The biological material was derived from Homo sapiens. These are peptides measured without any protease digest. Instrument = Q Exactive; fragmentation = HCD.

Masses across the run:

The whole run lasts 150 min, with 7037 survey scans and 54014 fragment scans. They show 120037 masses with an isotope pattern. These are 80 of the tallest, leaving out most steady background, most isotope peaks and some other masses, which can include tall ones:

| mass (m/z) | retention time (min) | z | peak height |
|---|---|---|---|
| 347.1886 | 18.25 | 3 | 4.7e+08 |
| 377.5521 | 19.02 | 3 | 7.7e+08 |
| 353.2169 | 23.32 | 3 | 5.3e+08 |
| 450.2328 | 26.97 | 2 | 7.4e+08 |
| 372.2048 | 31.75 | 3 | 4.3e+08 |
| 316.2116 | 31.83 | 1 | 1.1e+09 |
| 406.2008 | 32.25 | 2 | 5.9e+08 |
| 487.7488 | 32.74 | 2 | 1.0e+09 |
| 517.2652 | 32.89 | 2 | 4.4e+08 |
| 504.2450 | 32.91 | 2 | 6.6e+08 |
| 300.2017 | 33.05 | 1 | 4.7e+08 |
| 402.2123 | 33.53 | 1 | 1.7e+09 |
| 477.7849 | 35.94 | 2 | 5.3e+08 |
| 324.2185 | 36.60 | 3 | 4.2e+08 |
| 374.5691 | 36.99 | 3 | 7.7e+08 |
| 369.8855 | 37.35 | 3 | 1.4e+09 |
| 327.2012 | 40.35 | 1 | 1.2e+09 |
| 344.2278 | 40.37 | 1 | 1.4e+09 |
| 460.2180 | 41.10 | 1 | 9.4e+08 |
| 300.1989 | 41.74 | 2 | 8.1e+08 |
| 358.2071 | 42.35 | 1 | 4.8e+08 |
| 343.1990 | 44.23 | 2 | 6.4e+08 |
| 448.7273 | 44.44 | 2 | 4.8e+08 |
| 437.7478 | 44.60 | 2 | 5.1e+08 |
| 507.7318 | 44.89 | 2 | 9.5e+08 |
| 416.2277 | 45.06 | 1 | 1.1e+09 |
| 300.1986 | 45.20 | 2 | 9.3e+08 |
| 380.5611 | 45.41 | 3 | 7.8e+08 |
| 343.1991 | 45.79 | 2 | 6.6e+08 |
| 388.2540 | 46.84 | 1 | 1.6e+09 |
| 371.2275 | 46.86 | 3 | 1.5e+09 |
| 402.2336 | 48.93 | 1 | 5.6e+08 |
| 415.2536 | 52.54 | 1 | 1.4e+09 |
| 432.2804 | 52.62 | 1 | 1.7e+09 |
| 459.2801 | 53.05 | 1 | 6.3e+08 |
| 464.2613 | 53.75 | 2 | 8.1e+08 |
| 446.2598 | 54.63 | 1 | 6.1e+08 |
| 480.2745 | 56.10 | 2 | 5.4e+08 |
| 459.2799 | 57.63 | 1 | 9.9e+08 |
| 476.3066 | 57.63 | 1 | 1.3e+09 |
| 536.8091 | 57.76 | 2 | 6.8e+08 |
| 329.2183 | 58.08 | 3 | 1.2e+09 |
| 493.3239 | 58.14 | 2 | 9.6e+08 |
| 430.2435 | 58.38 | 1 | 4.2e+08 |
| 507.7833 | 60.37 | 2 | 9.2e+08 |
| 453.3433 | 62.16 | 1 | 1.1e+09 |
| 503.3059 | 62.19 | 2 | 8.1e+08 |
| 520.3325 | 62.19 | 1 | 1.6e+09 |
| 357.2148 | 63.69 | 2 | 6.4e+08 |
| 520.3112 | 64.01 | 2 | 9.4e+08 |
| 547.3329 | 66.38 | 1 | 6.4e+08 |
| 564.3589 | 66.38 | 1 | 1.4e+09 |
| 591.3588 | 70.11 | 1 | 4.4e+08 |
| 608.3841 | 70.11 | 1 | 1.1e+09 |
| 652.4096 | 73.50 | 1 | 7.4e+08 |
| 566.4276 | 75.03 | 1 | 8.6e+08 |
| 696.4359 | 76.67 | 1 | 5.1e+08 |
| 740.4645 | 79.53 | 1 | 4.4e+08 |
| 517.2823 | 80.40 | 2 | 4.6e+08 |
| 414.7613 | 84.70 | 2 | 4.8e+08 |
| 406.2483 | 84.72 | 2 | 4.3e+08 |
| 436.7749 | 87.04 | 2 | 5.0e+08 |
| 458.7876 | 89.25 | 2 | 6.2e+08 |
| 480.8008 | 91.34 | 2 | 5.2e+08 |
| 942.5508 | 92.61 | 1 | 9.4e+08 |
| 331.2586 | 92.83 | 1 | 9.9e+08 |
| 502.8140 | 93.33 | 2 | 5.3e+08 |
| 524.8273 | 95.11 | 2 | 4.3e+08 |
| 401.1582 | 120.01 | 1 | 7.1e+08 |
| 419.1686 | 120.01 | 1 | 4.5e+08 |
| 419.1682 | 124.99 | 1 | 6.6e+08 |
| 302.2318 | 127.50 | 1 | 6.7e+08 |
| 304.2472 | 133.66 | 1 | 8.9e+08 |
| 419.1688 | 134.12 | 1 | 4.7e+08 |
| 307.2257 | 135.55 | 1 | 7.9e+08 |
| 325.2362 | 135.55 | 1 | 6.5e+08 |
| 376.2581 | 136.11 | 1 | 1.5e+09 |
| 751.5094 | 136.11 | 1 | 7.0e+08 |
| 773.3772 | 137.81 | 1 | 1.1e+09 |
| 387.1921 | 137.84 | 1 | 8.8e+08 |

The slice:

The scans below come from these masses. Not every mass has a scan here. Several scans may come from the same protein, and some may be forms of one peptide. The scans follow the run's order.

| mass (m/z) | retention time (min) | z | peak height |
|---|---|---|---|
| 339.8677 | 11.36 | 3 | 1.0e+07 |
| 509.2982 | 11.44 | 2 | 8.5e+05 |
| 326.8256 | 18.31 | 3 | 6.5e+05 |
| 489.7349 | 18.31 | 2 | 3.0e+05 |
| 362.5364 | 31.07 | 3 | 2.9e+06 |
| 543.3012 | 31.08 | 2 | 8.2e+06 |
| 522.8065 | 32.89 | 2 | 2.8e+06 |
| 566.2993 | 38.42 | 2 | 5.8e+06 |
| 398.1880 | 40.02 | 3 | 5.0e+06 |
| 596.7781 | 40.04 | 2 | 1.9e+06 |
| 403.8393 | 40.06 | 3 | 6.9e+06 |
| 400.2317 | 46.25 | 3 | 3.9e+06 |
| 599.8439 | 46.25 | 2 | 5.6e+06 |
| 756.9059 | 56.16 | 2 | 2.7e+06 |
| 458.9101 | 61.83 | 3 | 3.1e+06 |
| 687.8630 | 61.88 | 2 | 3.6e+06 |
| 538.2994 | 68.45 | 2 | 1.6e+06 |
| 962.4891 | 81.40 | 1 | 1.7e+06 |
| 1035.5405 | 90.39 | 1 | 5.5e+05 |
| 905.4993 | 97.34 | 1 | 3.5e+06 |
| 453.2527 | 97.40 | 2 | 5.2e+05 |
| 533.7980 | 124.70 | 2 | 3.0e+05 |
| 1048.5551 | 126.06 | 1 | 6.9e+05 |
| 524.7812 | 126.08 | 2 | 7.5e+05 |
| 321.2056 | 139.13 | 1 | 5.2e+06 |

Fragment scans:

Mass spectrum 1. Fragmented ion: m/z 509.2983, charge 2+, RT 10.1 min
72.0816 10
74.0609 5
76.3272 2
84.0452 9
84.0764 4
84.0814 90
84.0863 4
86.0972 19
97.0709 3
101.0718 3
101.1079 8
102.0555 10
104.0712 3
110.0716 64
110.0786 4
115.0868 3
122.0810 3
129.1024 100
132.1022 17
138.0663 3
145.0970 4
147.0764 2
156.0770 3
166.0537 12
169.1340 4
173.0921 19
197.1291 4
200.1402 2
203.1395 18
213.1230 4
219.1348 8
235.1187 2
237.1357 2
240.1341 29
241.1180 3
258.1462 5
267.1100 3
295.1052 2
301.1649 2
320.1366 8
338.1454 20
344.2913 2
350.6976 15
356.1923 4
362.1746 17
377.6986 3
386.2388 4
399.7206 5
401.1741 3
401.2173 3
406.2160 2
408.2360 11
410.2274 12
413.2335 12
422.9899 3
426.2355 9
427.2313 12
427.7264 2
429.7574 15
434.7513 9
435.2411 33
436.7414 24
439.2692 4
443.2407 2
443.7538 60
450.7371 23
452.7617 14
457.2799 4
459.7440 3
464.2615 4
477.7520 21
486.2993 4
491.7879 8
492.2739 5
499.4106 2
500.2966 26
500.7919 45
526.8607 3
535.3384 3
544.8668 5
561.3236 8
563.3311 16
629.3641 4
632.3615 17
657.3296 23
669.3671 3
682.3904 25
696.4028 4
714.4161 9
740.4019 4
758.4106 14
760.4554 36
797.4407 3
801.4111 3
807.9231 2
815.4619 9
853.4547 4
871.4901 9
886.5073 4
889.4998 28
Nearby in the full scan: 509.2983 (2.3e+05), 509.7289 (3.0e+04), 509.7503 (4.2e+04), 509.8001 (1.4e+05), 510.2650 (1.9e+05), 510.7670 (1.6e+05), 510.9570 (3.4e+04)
Annotated peaks: 132.1022: y1 +L, 203.1395: y2 +A, 561.3236: y5 +KET, 632.3615: y6 +A, 760.4554: y7 +K, 889.4998: y8 +E, 258.1462: b2 +KE, 386.2388: b3 +K, 457.2799: b4 +A, 714.4161: b6 +KE, 815.4619: b7 +T, 408.2360: b7^2, 886.5073: b8 +A, 443.7538: b8^2, 871.4901: y8-H2O, 436.7414: y8-NH3^2, 240.1341: b2-H2O, 241.1180: b2-NH3, 439.2692: b4-H2O, 696.4028: b6-H2O, 399.7206: b7-NH3^2, 434.7513: b8-H2O^2, 435.2411: b8-NH3^2, 101.1079: a1, 500.2966: precursor-H2O^2, 500.7919: precursor-NH3^2, 74.0609: imm. T, 84.0452: imm. E-H2O, 84.0814: imm. K-NH3, 86.0972: imm. L/I, 102.0555: imm. E
Peptide: KEKAKETAL (very strong)
Protein: PRELI domain-containing protein 1, mitochondrial (PRELID1, Q9Y255)

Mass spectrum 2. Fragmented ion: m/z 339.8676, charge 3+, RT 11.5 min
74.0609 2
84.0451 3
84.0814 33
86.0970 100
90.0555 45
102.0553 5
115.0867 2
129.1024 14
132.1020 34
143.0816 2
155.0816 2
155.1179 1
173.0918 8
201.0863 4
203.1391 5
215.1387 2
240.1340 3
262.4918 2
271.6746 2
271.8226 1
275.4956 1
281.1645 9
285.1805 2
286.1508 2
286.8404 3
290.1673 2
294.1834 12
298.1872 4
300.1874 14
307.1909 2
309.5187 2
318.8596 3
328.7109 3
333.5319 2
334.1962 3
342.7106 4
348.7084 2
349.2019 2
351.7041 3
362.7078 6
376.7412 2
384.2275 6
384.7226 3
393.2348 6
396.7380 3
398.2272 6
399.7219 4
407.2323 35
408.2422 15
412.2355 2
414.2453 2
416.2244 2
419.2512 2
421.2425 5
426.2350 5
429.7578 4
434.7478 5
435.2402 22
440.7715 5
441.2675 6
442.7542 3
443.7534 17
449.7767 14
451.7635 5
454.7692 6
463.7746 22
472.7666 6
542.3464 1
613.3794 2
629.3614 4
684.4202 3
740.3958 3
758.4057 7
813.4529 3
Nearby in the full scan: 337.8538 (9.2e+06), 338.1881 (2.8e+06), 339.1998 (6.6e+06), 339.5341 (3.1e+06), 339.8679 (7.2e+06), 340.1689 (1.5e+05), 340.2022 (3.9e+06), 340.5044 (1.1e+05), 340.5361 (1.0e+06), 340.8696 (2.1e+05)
The same neutral mass as scan 1, in a different charge state. Recurring here: that scan's b8^2, y1 and y2.
Annotated peaks: 132.1020: y1 +L, 203.1391: y2 +A, 281.1645: y5^2 +KET, 443.7534: b8^2, 240.1340: b2-H2O, 348.7084: b6-H2O^2, 349.2019: b6-NH3^2, 399.7219: b7-NH3^2, 434.7478: b8-H2O^2, 435.2402: b8-NH3^2, 334.1962: precursor-NH3^3, 74.0609: imm. T, 84.0451: imm. E-H2O, 84.0814: imm. K-NH3, 86.0970: imm. L/I, 102.0553: imm. E
Peptide: KEKAKETAL (moderate)
Protein: PRELI domain-containing protein 1, mitochondrial (PRELID1, Q9Y255), if the peptide is right

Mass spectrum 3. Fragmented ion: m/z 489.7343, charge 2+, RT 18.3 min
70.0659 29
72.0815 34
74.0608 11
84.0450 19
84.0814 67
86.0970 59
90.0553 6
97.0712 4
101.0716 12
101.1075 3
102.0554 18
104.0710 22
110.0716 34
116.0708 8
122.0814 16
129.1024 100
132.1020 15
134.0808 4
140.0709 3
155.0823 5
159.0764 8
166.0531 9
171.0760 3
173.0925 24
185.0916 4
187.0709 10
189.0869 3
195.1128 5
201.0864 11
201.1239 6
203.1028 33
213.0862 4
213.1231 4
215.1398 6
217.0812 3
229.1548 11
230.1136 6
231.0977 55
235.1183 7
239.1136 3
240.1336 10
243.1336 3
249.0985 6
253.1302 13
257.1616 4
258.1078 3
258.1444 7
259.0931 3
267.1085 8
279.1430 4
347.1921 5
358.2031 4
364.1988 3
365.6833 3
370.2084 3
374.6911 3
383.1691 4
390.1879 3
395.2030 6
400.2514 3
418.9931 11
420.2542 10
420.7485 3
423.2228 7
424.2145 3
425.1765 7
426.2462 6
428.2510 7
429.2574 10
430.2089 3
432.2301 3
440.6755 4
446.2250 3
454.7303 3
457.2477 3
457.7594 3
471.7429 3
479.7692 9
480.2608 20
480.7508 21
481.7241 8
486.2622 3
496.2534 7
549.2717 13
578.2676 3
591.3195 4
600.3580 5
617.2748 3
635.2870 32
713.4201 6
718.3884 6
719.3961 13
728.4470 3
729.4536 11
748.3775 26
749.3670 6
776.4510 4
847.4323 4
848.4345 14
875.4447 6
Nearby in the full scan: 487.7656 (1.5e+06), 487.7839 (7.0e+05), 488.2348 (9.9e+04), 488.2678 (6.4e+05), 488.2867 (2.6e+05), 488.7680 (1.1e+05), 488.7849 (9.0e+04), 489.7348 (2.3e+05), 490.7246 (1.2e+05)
Annotated peaks: 253.1302: y2 +PH, 390.1879: y3 +H, 239.1136: y4^2 +S, 578.2676: y5 +T, 635.2870: y6 +G, 748.3775: y7 +I, 374.6911: y7^2, 231.0977: b2 +TE, 235.1183: y2-H2O, 617.2748: y6-H2O, 365.6833: y7-H2O^2, 430.2089: y8-H2O^2, 213.0862: b2-H2O, 74.0608: a1, 203.1028: a2, 383.1691: internal GTSH, 70.0659: imm. P, 84.0450: imm. E-H2O, 86.0970: imm. L/I, 102.0554: imm. E, 110.0716: imm. H
Peptide: TEIGTSHPH (very strong)
Protein: Triple functional domain protein (TRIO, O75962)

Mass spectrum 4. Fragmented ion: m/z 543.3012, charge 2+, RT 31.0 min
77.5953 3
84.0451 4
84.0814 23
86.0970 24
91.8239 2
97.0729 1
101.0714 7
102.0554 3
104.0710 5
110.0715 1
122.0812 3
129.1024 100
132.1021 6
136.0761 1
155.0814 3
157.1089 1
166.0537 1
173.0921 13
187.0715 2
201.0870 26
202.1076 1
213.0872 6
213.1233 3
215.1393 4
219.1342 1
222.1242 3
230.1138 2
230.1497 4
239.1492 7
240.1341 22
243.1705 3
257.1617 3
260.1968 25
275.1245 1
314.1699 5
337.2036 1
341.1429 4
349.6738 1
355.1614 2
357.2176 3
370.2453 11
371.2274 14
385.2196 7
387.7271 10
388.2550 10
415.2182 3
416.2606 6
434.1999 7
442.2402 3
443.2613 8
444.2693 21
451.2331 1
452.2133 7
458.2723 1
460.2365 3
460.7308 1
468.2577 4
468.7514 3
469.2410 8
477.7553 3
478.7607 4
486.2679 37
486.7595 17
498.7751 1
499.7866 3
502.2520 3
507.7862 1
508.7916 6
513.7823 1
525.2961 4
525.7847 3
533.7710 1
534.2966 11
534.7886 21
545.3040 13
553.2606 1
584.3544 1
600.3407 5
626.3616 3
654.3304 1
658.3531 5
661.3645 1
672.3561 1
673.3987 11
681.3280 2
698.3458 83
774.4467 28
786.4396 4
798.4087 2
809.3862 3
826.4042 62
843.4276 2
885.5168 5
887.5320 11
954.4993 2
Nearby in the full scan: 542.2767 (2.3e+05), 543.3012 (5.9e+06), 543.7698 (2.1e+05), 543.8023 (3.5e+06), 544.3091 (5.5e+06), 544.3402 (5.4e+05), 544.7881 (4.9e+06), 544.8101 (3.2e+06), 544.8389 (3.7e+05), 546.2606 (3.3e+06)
Annotated peaks: 132.1021: y1 +L, 260.1968: y2 +K, 388.2550: y3 +Q, 600.3407: y5 +PD, 385.2196: b3 +REV, 486.2679: b4 +T, 698.3458: b6 +PD, 349.6738: b6^2, 826.4042: b7 +Q, 954.4993: b8 +K, 477.7553: b8^2, 243.1705: y2-NH3, 370.2453: y3-H2O, 371.2274: y3-NH3, 468.2577: b4-H2O, 469.2410: b4-NH3, 809.3862: b7-NH3, 468.7514: b8-H2O^2, 458.2723: a4, 798.4087: a7, 534.2966: precursor-H2O^2, 534.7886: precursor-NH3^2, 213.0872: internal PD, 257.1617: internal QK, 341.1429: internal PDQ, 84.0451: imm. E-H2O, 84.0814: imm. K-NH3, 86.0970: imm. L/I, 101.0714: imm. Q, 102.0554: imm. E
Peptide: REVTPDQKL (very strong)
Protein: PRELI domain-containing protein 1, mitochondrial (PRELID1, Q9Y255)

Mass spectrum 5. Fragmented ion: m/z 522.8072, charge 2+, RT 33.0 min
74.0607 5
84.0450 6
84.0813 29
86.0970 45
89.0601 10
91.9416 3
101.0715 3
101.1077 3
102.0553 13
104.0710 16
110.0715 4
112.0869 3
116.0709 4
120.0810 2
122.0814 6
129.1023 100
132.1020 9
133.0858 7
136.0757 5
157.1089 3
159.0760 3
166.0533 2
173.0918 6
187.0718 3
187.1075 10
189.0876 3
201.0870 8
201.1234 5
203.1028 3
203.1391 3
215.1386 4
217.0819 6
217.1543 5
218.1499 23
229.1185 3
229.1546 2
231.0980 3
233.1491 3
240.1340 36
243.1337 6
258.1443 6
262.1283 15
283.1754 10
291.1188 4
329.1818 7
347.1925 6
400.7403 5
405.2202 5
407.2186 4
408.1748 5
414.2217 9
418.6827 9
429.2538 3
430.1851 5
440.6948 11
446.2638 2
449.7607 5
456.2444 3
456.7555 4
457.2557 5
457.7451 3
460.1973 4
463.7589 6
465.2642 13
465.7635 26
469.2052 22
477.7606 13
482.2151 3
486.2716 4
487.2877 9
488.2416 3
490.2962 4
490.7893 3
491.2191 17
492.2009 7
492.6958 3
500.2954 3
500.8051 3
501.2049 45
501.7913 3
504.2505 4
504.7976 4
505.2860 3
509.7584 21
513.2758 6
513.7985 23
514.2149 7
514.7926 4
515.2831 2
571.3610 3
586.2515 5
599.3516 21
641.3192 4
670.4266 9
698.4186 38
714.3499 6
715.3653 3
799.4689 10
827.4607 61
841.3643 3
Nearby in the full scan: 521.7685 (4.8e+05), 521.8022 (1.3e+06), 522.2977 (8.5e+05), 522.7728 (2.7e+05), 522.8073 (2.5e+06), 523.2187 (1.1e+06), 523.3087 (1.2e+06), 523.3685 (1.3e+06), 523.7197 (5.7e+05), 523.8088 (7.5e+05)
Annotated peaks: 218.1499: y2 +KA, 347.1925: y3 +E, 446.2638: y4 +V, 486.2716: b4, 599.3516: b5 +I, 698.4186: b6 +V, 827.4607: b7 +E, 201.1234: y2-NH3, 329.1818: y3-H2O, 670.4266: a6, 799.4689: a7, 513.7985: precursor-H2O^2, 74.0607: imm. T, 84.0450: imm. E-H2O, 84.0813: imm. K-NH3, 86.0970: imm. L/I, 101.1077: imm. K, 102.0553: imm. E, 112.0869: imm. R-NH3
Peptide: REVTIVEKA (very strong)
Protein: TBC1 domain family member 9B (TBC1D9B, Q66K14) (or a close relative)

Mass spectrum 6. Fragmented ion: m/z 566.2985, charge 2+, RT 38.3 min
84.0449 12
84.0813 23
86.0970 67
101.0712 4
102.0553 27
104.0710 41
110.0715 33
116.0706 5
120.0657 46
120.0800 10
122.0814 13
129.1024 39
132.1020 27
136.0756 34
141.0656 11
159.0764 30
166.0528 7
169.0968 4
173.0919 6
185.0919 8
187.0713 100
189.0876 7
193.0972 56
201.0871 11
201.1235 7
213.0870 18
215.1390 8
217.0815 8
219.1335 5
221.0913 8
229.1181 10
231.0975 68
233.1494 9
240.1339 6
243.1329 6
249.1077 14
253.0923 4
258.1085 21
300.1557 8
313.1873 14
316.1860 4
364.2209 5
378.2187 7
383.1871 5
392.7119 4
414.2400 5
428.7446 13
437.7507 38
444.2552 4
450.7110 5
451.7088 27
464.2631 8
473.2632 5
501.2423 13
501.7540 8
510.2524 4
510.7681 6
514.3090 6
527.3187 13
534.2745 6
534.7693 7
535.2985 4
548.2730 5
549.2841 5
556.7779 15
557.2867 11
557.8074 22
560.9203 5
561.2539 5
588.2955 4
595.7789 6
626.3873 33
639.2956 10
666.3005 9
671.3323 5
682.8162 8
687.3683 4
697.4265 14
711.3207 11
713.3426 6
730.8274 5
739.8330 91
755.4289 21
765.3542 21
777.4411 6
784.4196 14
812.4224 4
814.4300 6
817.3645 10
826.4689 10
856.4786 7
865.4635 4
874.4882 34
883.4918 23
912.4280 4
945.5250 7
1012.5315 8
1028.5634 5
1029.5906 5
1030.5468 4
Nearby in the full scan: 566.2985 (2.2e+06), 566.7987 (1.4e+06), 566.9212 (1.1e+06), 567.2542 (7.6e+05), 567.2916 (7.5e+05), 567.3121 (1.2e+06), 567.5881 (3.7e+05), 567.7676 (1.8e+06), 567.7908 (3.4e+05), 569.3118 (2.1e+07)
Annotated peaks: 120.0657: y1 +T, 249.1077: y2 +E, 777.4411: y7, 874.4882: y8 +P, 437.7507: y8^2, 945.5250: y9 +A, 473.2632: y9^2, 187.0713: b2 +GE, 258.1085: b3 +A, 671.3323: b7, 784.4196: b8 +L, 392.7119: b8^2, 883.4918: b9 +V, 1012.5315: b10 +E, 102.0553: y1-H2O, 231.0975: y2-H2O, 856.4786: y8-H2O, 428.7446: y8-H2O^2, 464.2631: y9-H2O^2, 159.0764: a2, 557.2867: precursor-H2O^2, 313.1873: internal PSK, 527.3187: internal PSKTL, 626.3873: internal PSKTLV, 84.0449: imm. E-H2O, 84.0813: imm. K-NH3, 86.0970: imm. L/I
Peptide: GEAPSKTLVET (very strong)
Protein: PRELI domain-containing protein 1, mitochondrial (PRELID1, Q9Y255)

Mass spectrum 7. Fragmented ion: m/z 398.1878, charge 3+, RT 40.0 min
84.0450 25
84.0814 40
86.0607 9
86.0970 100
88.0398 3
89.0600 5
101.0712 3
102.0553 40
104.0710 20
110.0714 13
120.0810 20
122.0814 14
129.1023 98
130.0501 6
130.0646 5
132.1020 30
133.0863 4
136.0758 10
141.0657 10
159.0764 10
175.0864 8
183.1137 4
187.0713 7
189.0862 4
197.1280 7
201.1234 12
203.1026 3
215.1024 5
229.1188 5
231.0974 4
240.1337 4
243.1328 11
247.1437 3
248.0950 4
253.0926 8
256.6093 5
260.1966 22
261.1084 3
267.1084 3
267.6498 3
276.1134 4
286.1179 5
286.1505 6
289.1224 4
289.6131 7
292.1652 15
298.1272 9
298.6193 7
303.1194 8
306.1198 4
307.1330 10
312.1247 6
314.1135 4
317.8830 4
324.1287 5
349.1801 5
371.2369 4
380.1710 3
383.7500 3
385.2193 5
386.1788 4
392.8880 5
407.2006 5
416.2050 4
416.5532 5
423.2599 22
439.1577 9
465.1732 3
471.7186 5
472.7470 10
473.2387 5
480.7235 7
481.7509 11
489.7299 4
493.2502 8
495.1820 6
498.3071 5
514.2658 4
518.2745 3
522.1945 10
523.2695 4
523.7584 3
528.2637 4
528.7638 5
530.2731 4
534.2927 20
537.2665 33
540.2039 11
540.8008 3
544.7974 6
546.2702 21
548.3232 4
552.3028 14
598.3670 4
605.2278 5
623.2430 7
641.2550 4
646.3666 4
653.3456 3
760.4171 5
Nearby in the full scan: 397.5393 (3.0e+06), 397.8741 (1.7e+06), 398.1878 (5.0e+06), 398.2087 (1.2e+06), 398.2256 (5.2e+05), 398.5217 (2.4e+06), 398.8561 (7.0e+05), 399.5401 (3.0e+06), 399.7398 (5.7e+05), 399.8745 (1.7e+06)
Annotated peaks: 132.1020: y1 +L, 260.1966: y2 +K, 423.2599: y3 +Y, 552.3028: y4 +E, 653.3456: y5 +T, 187.0713: b2 +GE, 324.1287: b3 +H, 439.1577: b4 +D, 540.2039: b5 +T, 641.2550: b6 +T, 534.2927: y4-H2O, 267.6498: y4-H2O^2, 306.1198: b3-H2O, 522.1945: b5-H2O, 623.2430: b6-H2O, 312.1247: b6-H2O^2, 159.0764: a2, 84.0450: imm. E-H2O, 84.0814: imm. K-NH3, 86.0970: imm. L/I, 88.0398: imm. D, 102.0553: imm. E, 110.0714: imm. H, 136.0758: imm. Y
Peptide: GEHDTTEYKL (very strong)
Protein: Tyrosine-protein phosphatase non-receptor type 6 (PTPN6, P29350)

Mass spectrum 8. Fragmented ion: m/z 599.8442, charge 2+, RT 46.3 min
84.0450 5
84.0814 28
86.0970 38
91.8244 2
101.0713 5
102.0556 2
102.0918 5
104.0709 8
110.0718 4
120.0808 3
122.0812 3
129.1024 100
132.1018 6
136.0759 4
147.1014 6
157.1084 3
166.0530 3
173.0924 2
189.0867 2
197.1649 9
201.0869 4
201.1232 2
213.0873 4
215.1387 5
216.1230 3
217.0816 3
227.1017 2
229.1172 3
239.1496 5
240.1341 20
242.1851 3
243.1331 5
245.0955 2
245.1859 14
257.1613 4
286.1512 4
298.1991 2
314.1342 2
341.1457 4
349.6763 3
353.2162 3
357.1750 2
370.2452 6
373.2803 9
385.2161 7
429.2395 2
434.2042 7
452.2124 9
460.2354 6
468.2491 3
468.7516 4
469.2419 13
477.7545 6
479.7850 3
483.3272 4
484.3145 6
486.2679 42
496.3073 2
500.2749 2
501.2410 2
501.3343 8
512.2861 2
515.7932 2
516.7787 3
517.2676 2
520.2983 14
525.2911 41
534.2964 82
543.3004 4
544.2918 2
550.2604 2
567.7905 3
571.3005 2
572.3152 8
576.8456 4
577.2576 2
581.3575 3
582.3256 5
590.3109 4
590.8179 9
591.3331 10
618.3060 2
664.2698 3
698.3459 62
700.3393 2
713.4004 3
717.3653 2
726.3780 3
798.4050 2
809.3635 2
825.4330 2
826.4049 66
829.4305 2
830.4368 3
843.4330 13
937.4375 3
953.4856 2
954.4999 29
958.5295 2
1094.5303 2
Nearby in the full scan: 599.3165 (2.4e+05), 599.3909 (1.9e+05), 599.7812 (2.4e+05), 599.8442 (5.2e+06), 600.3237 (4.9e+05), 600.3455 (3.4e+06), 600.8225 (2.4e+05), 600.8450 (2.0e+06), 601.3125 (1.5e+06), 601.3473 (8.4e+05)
Relative to scan 4, this peptide measures about 113.09 Da heavier. Shared peaks include that scan's b3, b4, b6, b6^2, b7, b8, b8^2 and y1. Moved by the same mass: that scan's y2 to 373.2803 (y3 here), y3 to 501.3343 (y4 here).
Annotated peaks: 132.1018: y1 +L, 245.1859: y2 +L, 373.2803: y3 +K, 501.3343: y4 +Q, 286.1512: b2 +RE, 385.2161: b3 +V, 486.2679: b4 +T, 698.3459: b6 +PD, 349.6763: b6^2, 826.4049: b7 +Q, 954.4999: b8 +K, 477.7545: b8^2, 534.2964: b9^2 +L, 483.3272: y4-H2O, 484.3145: y4-NH3, 469.2419: b4-NH3, 468.7516: b8-H2O^2, 525.2911: b9-H2O^2, 798.4050: a7, 591.3331: precursor-NH3^2, 201.1232: internal VT, 213.0873: internal PD, 229.1172: internal EV, 242.1851: internal KL, 257.1613: internal QK, 314.1342: internal TPD, 341.1457: internal PDQ, 370.2452: internal QKL, 582.3256: internal PDQKL, 84.0450: imm. E-H2O, 84.0814: imm. K-NH3, 86.0970: imm. L/I, 101.0713: imm. Q, 102.0556: imm. E
Peptide: REVTPDQKLL (very strong)
Protein: PRELI domain-containing protein 1, mitochondrial (PRELID1, Q9Y255)

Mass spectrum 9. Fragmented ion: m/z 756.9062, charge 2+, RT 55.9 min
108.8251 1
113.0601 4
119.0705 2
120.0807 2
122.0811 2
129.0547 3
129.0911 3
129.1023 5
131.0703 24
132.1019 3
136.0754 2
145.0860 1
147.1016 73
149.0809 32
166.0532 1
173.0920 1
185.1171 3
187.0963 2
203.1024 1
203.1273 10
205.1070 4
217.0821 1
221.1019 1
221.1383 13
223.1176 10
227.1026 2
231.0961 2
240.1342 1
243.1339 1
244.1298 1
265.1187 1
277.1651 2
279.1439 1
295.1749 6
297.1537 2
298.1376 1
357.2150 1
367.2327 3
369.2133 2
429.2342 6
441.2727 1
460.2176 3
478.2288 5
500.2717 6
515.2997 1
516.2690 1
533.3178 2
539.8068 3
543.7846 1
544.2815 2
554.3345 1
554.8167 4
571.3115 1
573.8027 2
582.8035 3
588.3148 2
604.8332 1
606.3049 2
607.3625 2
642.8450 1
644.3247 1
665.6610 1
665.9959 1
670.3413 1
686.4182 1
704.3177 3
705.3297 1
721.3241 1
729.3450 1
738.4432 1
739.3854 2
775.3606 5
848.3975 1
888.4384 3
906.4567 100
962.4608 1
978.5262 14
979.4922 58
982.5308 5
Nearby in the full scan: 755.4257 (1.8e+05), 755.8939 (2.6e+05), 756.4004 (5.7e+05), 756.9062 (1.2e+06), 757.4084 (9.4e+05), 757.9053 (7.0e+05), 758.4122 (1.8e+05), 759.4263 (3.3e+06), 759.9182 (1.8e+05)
Annotated peaks: nothing assigned
Peptide: none found

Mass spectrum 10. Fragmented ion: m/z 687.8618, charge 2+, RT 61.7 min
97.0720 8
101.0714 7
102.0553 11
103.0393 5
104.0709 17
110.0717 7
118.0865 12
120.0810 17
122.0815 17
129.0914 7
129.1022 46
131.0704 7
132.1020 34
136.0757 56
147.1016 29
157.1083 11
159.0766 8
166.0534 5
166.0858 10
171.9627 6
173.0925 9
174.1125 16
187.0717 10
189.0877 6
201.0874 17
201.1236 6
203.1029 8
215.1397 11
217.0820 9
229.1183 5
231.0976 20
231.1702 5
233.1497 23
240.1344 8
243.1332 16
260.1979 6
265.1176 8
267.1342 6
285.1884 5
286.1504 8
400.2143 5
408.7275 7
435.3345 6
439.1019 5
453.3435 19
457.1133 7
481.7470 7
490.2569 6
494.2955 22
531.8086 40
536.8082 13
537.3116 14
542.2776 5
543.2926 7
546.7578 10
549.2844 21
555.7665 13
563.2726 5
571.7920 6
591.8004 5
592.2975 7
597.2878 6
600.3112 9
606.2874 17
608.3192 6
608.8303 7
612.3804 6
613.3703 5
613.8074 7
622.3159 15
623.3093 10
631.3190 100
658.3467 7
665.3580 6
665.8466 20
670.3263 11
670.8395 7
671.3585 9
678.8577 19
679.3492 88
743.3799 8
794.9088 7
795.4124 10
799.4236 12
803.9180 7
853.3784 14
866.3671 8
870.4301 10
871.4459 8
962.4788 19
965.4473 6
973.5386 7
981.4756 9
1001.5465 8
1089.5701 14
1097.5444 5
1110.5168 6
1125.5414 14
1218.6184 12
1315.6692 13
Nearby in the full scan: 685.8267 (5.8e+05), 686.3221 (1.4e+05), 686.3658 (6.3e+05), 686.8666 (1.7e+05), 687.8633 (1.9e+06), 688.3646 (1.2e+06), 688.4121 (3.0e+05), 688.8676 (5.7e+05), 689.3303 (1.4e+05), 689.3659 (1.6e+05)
Annotated peaks: 132.1020: y1 +L, 233.1497: y2 +T, 1089.5701: y8, 1218.6184: y9 +E, 286.1504: b2 +RE, 408.7275: b6^2, 490.2569: b7^2 +Y, 571.7920: b8^2 +Y, 622.3159: b9^2 +T, 215.1397: y2-H2O, 671.3585: b5-NH3, 799.4236: b6-NH3, 400.2143: b6-NH3^2, 962.4788: b7-NH3, 481.7470: b7-NH3^2, 1125.5414: b8-NH3, 563.2726: b8-NH3^2, 613.8074: b9-NH3^2, 678.8577: precursor-H2O^2, 679.3492: precursor-NH3^2, 101.0714: imm. Q, 102.0553: imm. E, 120.0810: imm. F, 136.0757: imm. Y
Peptide: REFVRQYYTL (very strong)
Protein: Ras GTPase-activating protein-binding protein 1 (G3BP1, Q13283) (or a close relative)

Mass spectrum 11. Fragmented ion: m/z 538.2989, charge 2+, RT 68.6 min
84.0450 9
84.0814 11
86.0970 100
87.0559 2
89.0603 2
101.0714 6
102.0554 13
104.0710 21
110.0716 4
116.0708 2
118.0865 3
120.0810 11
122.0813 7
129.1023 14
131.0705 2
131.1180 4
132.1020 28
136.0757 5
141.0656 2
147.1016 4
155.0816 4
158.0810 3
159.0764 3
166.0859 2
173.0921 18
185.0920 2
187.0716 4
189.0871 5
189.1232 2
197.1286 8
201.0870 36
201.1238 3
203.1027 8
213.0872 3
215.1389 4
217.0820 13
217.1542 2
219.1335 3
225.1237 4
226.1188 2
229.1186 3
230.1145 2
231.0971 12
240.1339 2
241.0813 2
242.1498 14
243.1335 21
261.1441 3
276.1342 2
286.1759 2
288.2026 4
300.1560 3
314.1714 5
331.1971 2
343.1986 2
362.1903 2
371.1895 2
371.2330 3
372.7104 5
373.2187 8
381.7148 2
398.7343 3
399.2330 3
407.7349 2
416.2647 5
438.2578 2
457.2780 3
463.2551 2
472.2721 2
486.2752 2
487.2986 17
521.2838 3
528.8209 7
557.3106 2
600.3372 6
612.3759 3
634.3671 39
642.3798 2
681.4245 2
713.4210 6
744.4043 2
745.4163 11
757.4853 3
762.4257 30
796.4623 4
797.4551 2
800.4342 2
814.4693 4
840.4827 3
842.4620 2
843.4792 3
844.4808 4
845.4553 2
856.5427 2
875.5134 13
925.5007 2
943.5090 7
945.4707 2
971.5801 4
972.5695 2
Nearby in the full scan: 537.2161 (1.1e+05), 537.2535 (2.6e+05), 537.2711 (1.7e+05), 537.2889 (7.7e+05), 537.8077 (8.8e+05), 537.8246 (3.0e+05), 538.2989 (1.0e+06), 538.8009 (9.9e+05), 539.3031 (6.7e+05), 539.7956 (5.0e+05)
Annotated peaks: 132.1020: y1 +L, 288.2026: y2 +R, 416.2647: y3 +Q, 487.2986: y4 +A, 634.3671: y5 +F, 762.4257: y6 +Q, 381.7148: y6^2, 875.5134: y7 +I, 438.2578: y7^2, 201.0870: b2 +AE, 314.1714: b3 +I, 399.2330: y3-NH3, 173.0921: a2, 286.1759: a3, 215.1389: internal EI-CO, 225.1237: internal EI-H2O, 242.1498: internal IQ, 243.1335: internal EI, 276.1342: internal QF, 371.1895: internal EIQ, 84.0450: imm. E-H2O, 86.0970: imm. L/I, 101.0714: imm. Q, 102.0554: imm. E, 120.0810: imm. F
Peptide: AEIQFAQRL (very strong)
Protein: Ribosomal RNA processing protein 1 homolog B (RRP1B, Q14684)

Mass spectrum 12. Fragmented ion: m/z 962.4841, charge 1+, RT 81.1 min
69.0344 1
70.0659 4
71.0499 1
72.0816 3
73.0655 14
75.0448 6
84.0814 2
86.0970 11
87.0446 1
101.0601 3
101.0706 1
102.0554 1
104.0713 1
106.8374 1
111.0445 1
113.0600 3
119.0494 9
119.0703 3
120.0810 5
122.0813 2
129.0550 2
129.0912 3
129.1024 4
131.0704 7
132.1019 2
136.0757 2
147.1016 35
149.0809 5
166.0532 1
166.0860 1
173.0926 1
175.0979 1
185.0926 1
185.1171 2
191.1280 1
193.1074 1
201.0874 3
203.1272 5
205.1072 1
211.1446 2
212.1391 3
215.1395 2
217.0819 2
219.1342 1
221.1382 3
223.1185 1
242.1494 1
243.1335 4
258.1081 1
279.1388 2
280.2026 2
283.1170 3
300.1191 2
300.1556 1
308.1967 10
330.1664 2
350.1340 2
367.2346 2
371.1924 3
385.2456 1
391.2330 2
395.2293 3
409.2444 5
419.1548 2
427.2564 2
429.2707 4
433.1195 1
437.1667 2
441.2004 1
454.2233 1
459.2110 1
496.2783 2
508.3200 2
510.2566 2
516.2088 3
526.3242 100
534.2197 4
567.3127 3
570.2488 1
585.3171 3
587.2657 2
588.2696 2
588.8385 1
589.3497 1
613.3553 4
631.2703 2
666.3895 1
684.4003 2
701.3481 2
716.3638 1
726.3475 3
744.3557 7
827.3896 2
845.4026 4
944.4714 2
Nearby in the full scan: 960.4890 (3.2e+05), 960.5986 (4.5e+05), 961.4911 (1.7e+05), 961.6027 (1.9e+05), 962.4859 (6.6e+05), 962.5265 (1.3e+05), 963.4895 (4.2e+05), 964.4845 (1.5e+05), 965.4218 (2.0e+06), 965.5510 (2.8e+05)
Annotated peaks: 219.1342: y2 +TV, 429.2707: y4 +PI, 526.3242: y5 +P, 613.3553: y6 +S, 350.1340: b3 +SDF, 437.1667: b4 +S, 534.2197: b5 +P, 631.2703: b6 +P, 744.3557: b7 +I, 845.4026: b8 +T, 419.1548: b4-H2O, 516.2088: b5-H2O, 726.3475: b7-H2O, 827.3896: b8-H2O, 716.3638: a7, 944.4714: precursor-H2O, 185.0926: internal SP, 211.1446: internal PI, 215.1395: internal IT, 308.1967: internal PPI, 395.2293: internal SPPI, 409.2444: internal PPIT, 70.0659: imm. P, 72.0816: imm. V, 86.0970: imm. L/I, 120.0810: imm. F
Peptide: SDFSPPITV (very strong)
Protein: Palmitoyltransferase ZDHHC7 (ZDHHC7, Q9NXF8)

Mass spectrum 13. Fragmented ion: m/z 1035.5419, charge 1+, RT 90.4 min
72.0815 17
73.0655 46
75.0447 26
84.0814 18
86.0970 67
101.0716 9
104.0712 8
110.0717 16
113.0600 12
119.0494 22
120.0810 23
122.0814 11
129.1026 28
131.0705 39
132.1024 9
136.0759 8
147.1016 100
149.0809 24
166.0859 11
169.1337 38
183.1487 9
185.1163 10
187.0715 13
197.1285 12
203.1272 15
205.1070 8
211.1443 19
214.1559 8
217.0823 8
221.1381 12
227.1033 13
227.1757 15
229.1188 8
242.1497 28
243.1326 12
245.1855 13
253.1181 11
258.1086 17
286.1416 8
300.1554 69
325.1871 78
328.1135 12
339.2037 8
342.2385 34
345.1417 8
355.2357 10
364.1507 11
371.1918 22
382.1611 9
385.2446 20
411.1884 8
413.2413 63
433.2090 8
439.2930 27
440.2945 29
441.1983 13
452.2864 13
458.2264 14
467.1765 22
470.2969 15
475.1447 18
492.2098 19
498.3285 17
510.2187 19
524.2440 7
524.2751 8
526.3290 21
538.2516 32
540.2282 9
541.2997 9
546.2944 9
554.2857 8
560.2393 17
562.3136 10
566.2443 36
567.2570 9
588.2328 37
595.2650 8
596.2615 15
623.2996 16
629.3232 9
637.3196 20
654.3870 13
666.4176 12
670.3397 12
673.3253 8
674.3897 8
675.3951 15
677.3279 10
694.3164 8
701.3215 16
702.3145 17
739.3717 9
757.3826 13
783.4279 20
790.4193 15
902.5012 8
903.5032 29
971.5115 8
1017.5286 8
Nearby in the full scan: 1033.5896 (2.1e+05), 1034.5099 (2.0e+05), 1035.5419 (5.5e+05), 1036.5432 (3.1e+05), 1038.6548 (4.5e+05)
Annotated peaks: 166.0859: y1 +F, 253.1181: y2 +S, 382.1611: y3 +E, 510.2187: y4 +Q, 623.2996: y5 +L, 187.0715: b2 +GE, 300.1554: b3 +L, 413.2413: b4 +I, 526.3290: b5 +L, 654.3870: b6 +Q, 783.4279: b7 +E, 364.1507: y3-H2O, 492.2098: y4-H2O, 385.2446: a4, 498.3285: a5, 1017.5286: precursor-H2O, 345.1417: internal QES, 355.2357: internal ILQ, 371.1918: internal LQE, 458.2264: internal LQES, 86.0970: imm. L/I, 101.0716: imm. Q, 120.0810: imm. F
Peptide: GELILQESF (strong)
Protein: Triple functional domain protein (TRIO, O75962)

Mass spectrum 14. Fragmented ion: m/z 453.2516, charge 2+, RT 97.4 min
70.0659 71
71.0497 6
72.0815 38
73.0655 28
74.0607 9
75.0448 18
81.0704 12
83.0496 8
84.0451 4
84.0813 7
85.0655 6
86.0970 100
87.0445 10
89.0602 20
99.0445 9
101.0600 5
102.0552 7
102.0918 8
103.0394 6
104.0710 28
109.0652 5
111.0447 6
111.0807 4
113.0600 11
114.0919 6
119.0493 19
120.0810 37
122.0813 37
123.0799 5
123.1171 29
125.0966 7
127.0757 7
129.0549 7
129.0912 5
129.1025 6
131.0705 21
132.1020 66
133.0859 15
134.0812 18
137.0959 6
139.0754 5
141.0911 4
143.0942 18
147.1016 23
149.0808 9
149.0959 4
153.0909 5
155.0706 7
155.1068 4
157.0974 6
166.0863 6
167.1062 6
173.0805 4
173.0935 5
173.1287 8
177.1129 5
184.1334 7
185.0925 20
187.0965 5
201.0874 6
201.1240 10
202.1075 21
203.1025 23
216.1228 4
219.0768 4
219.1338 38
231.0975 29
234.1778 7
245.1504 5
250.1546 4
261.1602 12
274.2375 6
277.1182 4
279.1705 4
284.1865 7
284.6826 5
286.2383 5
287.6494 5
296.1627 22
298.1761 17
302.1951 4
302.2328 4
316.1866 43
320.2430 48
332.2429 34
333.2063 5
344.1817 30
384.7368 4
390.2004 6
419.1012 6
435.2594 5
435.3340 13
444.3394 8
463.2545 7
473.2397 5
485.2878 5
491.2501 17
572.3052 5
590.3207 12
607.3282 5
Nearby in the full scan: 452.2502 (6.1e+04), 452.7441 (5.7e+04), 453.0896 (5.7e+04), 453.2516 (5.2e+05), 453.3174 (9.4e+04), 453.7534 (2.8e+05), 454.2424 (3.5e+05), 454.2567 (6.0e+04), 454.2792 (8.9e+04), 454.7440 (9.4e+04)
Annotated peaks: 132.1020: y1 +L, 219.1338: y2 +S, 316.1866: y3 +P, 231.0975: b2 +TE, 344.1817: b3 +L, 491.2501: b4 +F, 590.3207: b5 +V, 114.0919: y1-H2O, 201.1240: y2-H2O, 298.1761: y3-H2O, 473.2397: b4-H2O, 572.3052: b5-H2O, 74.0607: a1, 203.1025: a2, 463.2545: a4, 157.0974: internal PS-CO, 185.0925: internal PS, 261.1602: internal LF, 390.2004: internal ELF, 70.0659: imm. P, 72.0815: imm. V, 84.0451: imm. E-H2O, 86.0970: imm. L/I, 102.0552: imm. E, 120.0810: imm. F
Peptide: TELFVPSL (strong)
Protein: von Hippel-Lindau disease tumor suppressor (VHL, P40337)

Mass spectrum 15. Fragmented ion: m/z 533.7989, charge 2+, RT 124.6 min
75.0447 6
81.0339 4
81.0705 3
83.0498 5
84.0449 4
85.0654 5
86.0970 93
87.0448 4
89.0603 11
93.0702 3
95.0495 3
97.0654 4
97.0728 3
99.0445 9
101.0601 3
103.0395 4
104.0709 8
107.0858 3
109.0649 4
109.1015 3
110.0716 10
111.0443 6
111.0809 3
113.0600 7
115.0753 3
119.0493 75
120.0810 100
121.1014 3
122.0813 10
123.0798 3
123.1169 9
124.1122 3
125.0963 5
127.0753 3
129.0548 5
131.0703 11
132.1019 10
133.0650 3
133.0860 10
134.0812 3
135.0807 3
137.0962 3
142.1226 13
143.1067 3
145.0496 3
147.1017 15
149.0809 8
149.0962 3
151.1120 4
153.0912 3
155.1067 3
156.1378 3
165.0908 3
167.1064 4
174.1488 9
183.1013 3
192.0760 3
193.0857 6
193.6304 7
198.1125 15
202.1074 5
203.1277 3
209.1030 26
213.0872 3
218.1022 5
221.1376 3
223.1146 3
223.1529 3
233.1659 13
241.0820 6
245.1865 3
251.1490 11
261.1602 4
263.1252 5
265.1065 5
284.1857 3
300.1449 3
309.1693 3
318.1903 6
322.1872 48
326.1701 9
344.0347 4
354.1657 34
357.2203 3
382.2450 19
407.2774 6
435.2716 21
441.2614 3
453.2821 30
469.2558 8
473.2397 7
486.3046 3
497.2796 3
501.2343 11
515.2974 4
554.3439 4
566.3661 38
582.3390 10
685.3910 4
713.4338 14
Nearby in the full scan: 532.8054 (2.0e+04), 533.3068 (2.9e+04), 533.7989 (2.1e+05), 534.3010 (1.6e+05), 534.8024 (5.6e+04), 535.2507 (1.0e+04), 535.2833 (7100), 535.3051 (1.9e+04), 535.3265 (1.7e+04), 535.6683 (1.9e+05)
Annotated peaks: 132.1019: y1 +L, 245.1865: y2 +I, 382.2450: y3 +H, 453.2821: y4 +A, 566.3661: y5 +L, 713.4338: y6 +F, 357.2203: y6^2, 241.0820: b2 +(pyro)-QE, 354.1657: b3 +L, 501.2343: b4 +F, 435.2716: y4-H2O, 84.0449: a1, 213.0872: a2, 326.1701: a3, 473.2397: a4, 322.1872: internal LAH, 469.2558: internal FLAH, 86.0970: imm. L/I, 110.0716: imm. H, 120.0810: imm. F
Peptide: (pyro)-QELFLAHIL (very strong)
Protein: Poly [ADP-ribose] polymerase 1 (PARP1, P09874)

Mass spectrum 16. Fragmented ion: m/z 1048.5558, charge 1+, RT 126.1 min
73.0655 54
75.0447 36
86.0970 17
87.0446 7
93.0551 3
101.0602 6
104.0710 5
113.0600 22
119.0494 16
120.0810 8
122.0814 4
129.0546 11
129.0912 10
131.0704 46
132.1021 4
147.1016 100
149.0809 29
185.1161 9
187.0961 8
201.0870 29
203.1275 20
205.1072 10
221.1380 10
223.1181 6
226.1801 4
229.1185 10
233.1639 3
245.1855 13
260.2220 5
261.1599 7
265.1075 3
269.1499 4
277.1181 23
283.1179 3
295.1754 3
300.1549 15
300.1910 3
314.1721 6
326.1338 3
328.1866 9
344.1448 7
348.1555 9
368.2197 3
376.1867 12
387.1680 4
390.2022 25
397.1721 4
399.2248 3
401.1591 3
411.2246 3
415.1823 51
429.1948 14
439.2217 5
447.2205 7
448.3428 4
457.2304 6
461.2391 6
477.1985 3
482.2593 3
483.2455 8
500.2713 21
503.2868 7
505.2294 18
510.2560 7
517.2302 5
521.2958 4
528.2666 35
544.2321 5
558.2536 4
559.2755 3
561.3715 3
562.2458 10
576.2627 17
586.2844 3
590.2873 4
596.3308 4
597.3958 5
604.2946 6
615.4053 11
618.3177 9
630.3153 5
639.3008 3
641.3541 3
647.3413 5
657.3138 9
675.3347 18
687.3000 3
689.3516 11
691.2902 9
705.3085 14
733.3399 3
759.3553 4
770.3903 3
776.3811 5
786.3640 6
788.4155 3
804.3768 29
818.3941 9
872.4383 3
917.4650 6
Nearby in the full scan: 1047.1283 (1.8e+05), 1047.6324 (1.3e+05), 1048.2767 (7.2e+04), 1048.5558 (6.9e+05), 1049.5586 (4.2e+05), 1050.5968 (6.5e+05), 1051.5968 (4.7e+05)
Annotated peaks: 132.1021: y1 +L, 245.1855: y2 +L, 521.2958: y4 +FE, 201.0870: b2 +AE, 300.1549: b3 +V, 415.1823: b4 +D, 528.2666: b5 +I, 675.3347: b6 +F, 804.3768: b7 +E, 917.4650: b8 +L, 503.2868: y4-H2O, 397.1721: b4-H2O, 510.2560: b5-H2O, 786.3640: b7-H2O, 500.2713: a5, 647.3413: a6, 776.3811: a7, 326.1338: internal EVD-H2O, 328.1866: internal VDI, 344.1448: internal EVD, 376.1867: internal DIF, 390.2022: internal IFE, 457.2304: internal EVDI, 505.2294: internal DIFE, 86.0970: imm. L/I, 120.0810: imm. F
Peptide: AEVDIFELL (very strong)
Protein: TBC1 domain family member 9B (TBC1D9B, Q66K14)

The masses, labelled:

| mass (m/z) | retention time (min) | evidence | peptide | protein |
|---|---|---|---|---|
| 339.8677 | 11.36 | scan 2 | KEKAKETAL (uncertain) | PRELID1, if the peptide is right |
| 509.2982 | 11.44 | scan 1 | KEKAKETAL | PRELID1 |
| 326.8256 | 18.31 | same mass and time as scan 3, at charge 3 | TEIGTSHPH | TRIO |
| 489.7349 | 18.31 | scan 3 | TEIGTSHPH | TRIO |
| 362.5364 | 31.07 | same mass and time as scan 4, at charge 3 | REVTPDQKL | PRELID1 |
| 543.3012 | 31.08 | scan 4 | REVTPDQKL | PRELID1 |
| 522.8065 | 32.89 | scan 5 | REVTIVEKA | TBC1D9B (or a close relative) |
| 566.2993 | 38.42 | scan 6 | GEAPSKTLVET | PRELID1 |
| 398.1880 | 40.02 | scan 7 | GEHDTTEYKL | PTPN6 |
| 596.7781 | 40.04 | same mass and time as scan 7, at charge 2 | GEHDTTEYKL | PTPN6 |
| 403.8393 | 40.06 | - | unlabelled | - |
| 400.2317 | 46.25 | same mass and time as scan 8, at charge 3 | REVTPDQKLL | PRELID1 |
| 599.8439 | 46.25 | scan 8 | REVTPDQKLL | PRELID1 |
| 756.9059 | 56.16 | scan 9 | unlabelled | - |
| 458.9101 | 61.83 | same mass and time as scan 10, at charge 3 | REFVRQYYTL | G3BP1 (or a close relative) |
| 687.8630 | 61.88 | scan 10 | REFVRQYYTL | G3BP1 (or a close relative) |
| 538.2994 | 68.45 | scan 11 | AEIQFAQRL | RRP1B |
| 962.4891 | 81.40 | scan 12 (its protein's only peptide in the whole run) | SDFSPPITV | ZDHHC7 (rests on one peptide) |
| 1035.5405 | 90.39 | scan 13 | GELILQESF | TRIO |
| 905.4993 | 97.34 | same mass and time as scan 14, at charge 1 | TELFVPSL | VHL |
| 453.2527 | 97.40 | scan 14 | TELFVPSL | VHL |
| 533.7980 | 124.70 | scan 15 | (pyro)-QELFLAHIL | PARP1 |
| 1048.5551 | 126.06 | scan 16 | AEVDIFELL | TBC1D9B |
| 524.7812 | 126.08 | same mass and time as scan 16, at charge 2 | AEVDIFELL | TBC1D9B |
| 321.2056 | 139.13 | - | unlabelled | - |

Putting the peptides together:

- Scans 1, 4, 6 and 8: 4 peptides of PRELI domain-containing protein 1, mitochondrial (PRELID1, Q9Y255). These scans cover residues 42-51, 171-181 and 186-194 of its 219 residues. Scan 2 may belong here too.
- Scans 3 and 13: 2 peptides of Triple functional domain protein (TRIO, O75962). These scans cover residues 368-376 and 1484-1492 of its 3097 residues.
- Scans 5 and 16: 2 peptides of TBC1 domain family member 9B (TBC1D9B, Q66K14). These scans cover residues 347-355 and 759-767 of its 1250 residues. 1 of the peptides could also come from a close relative.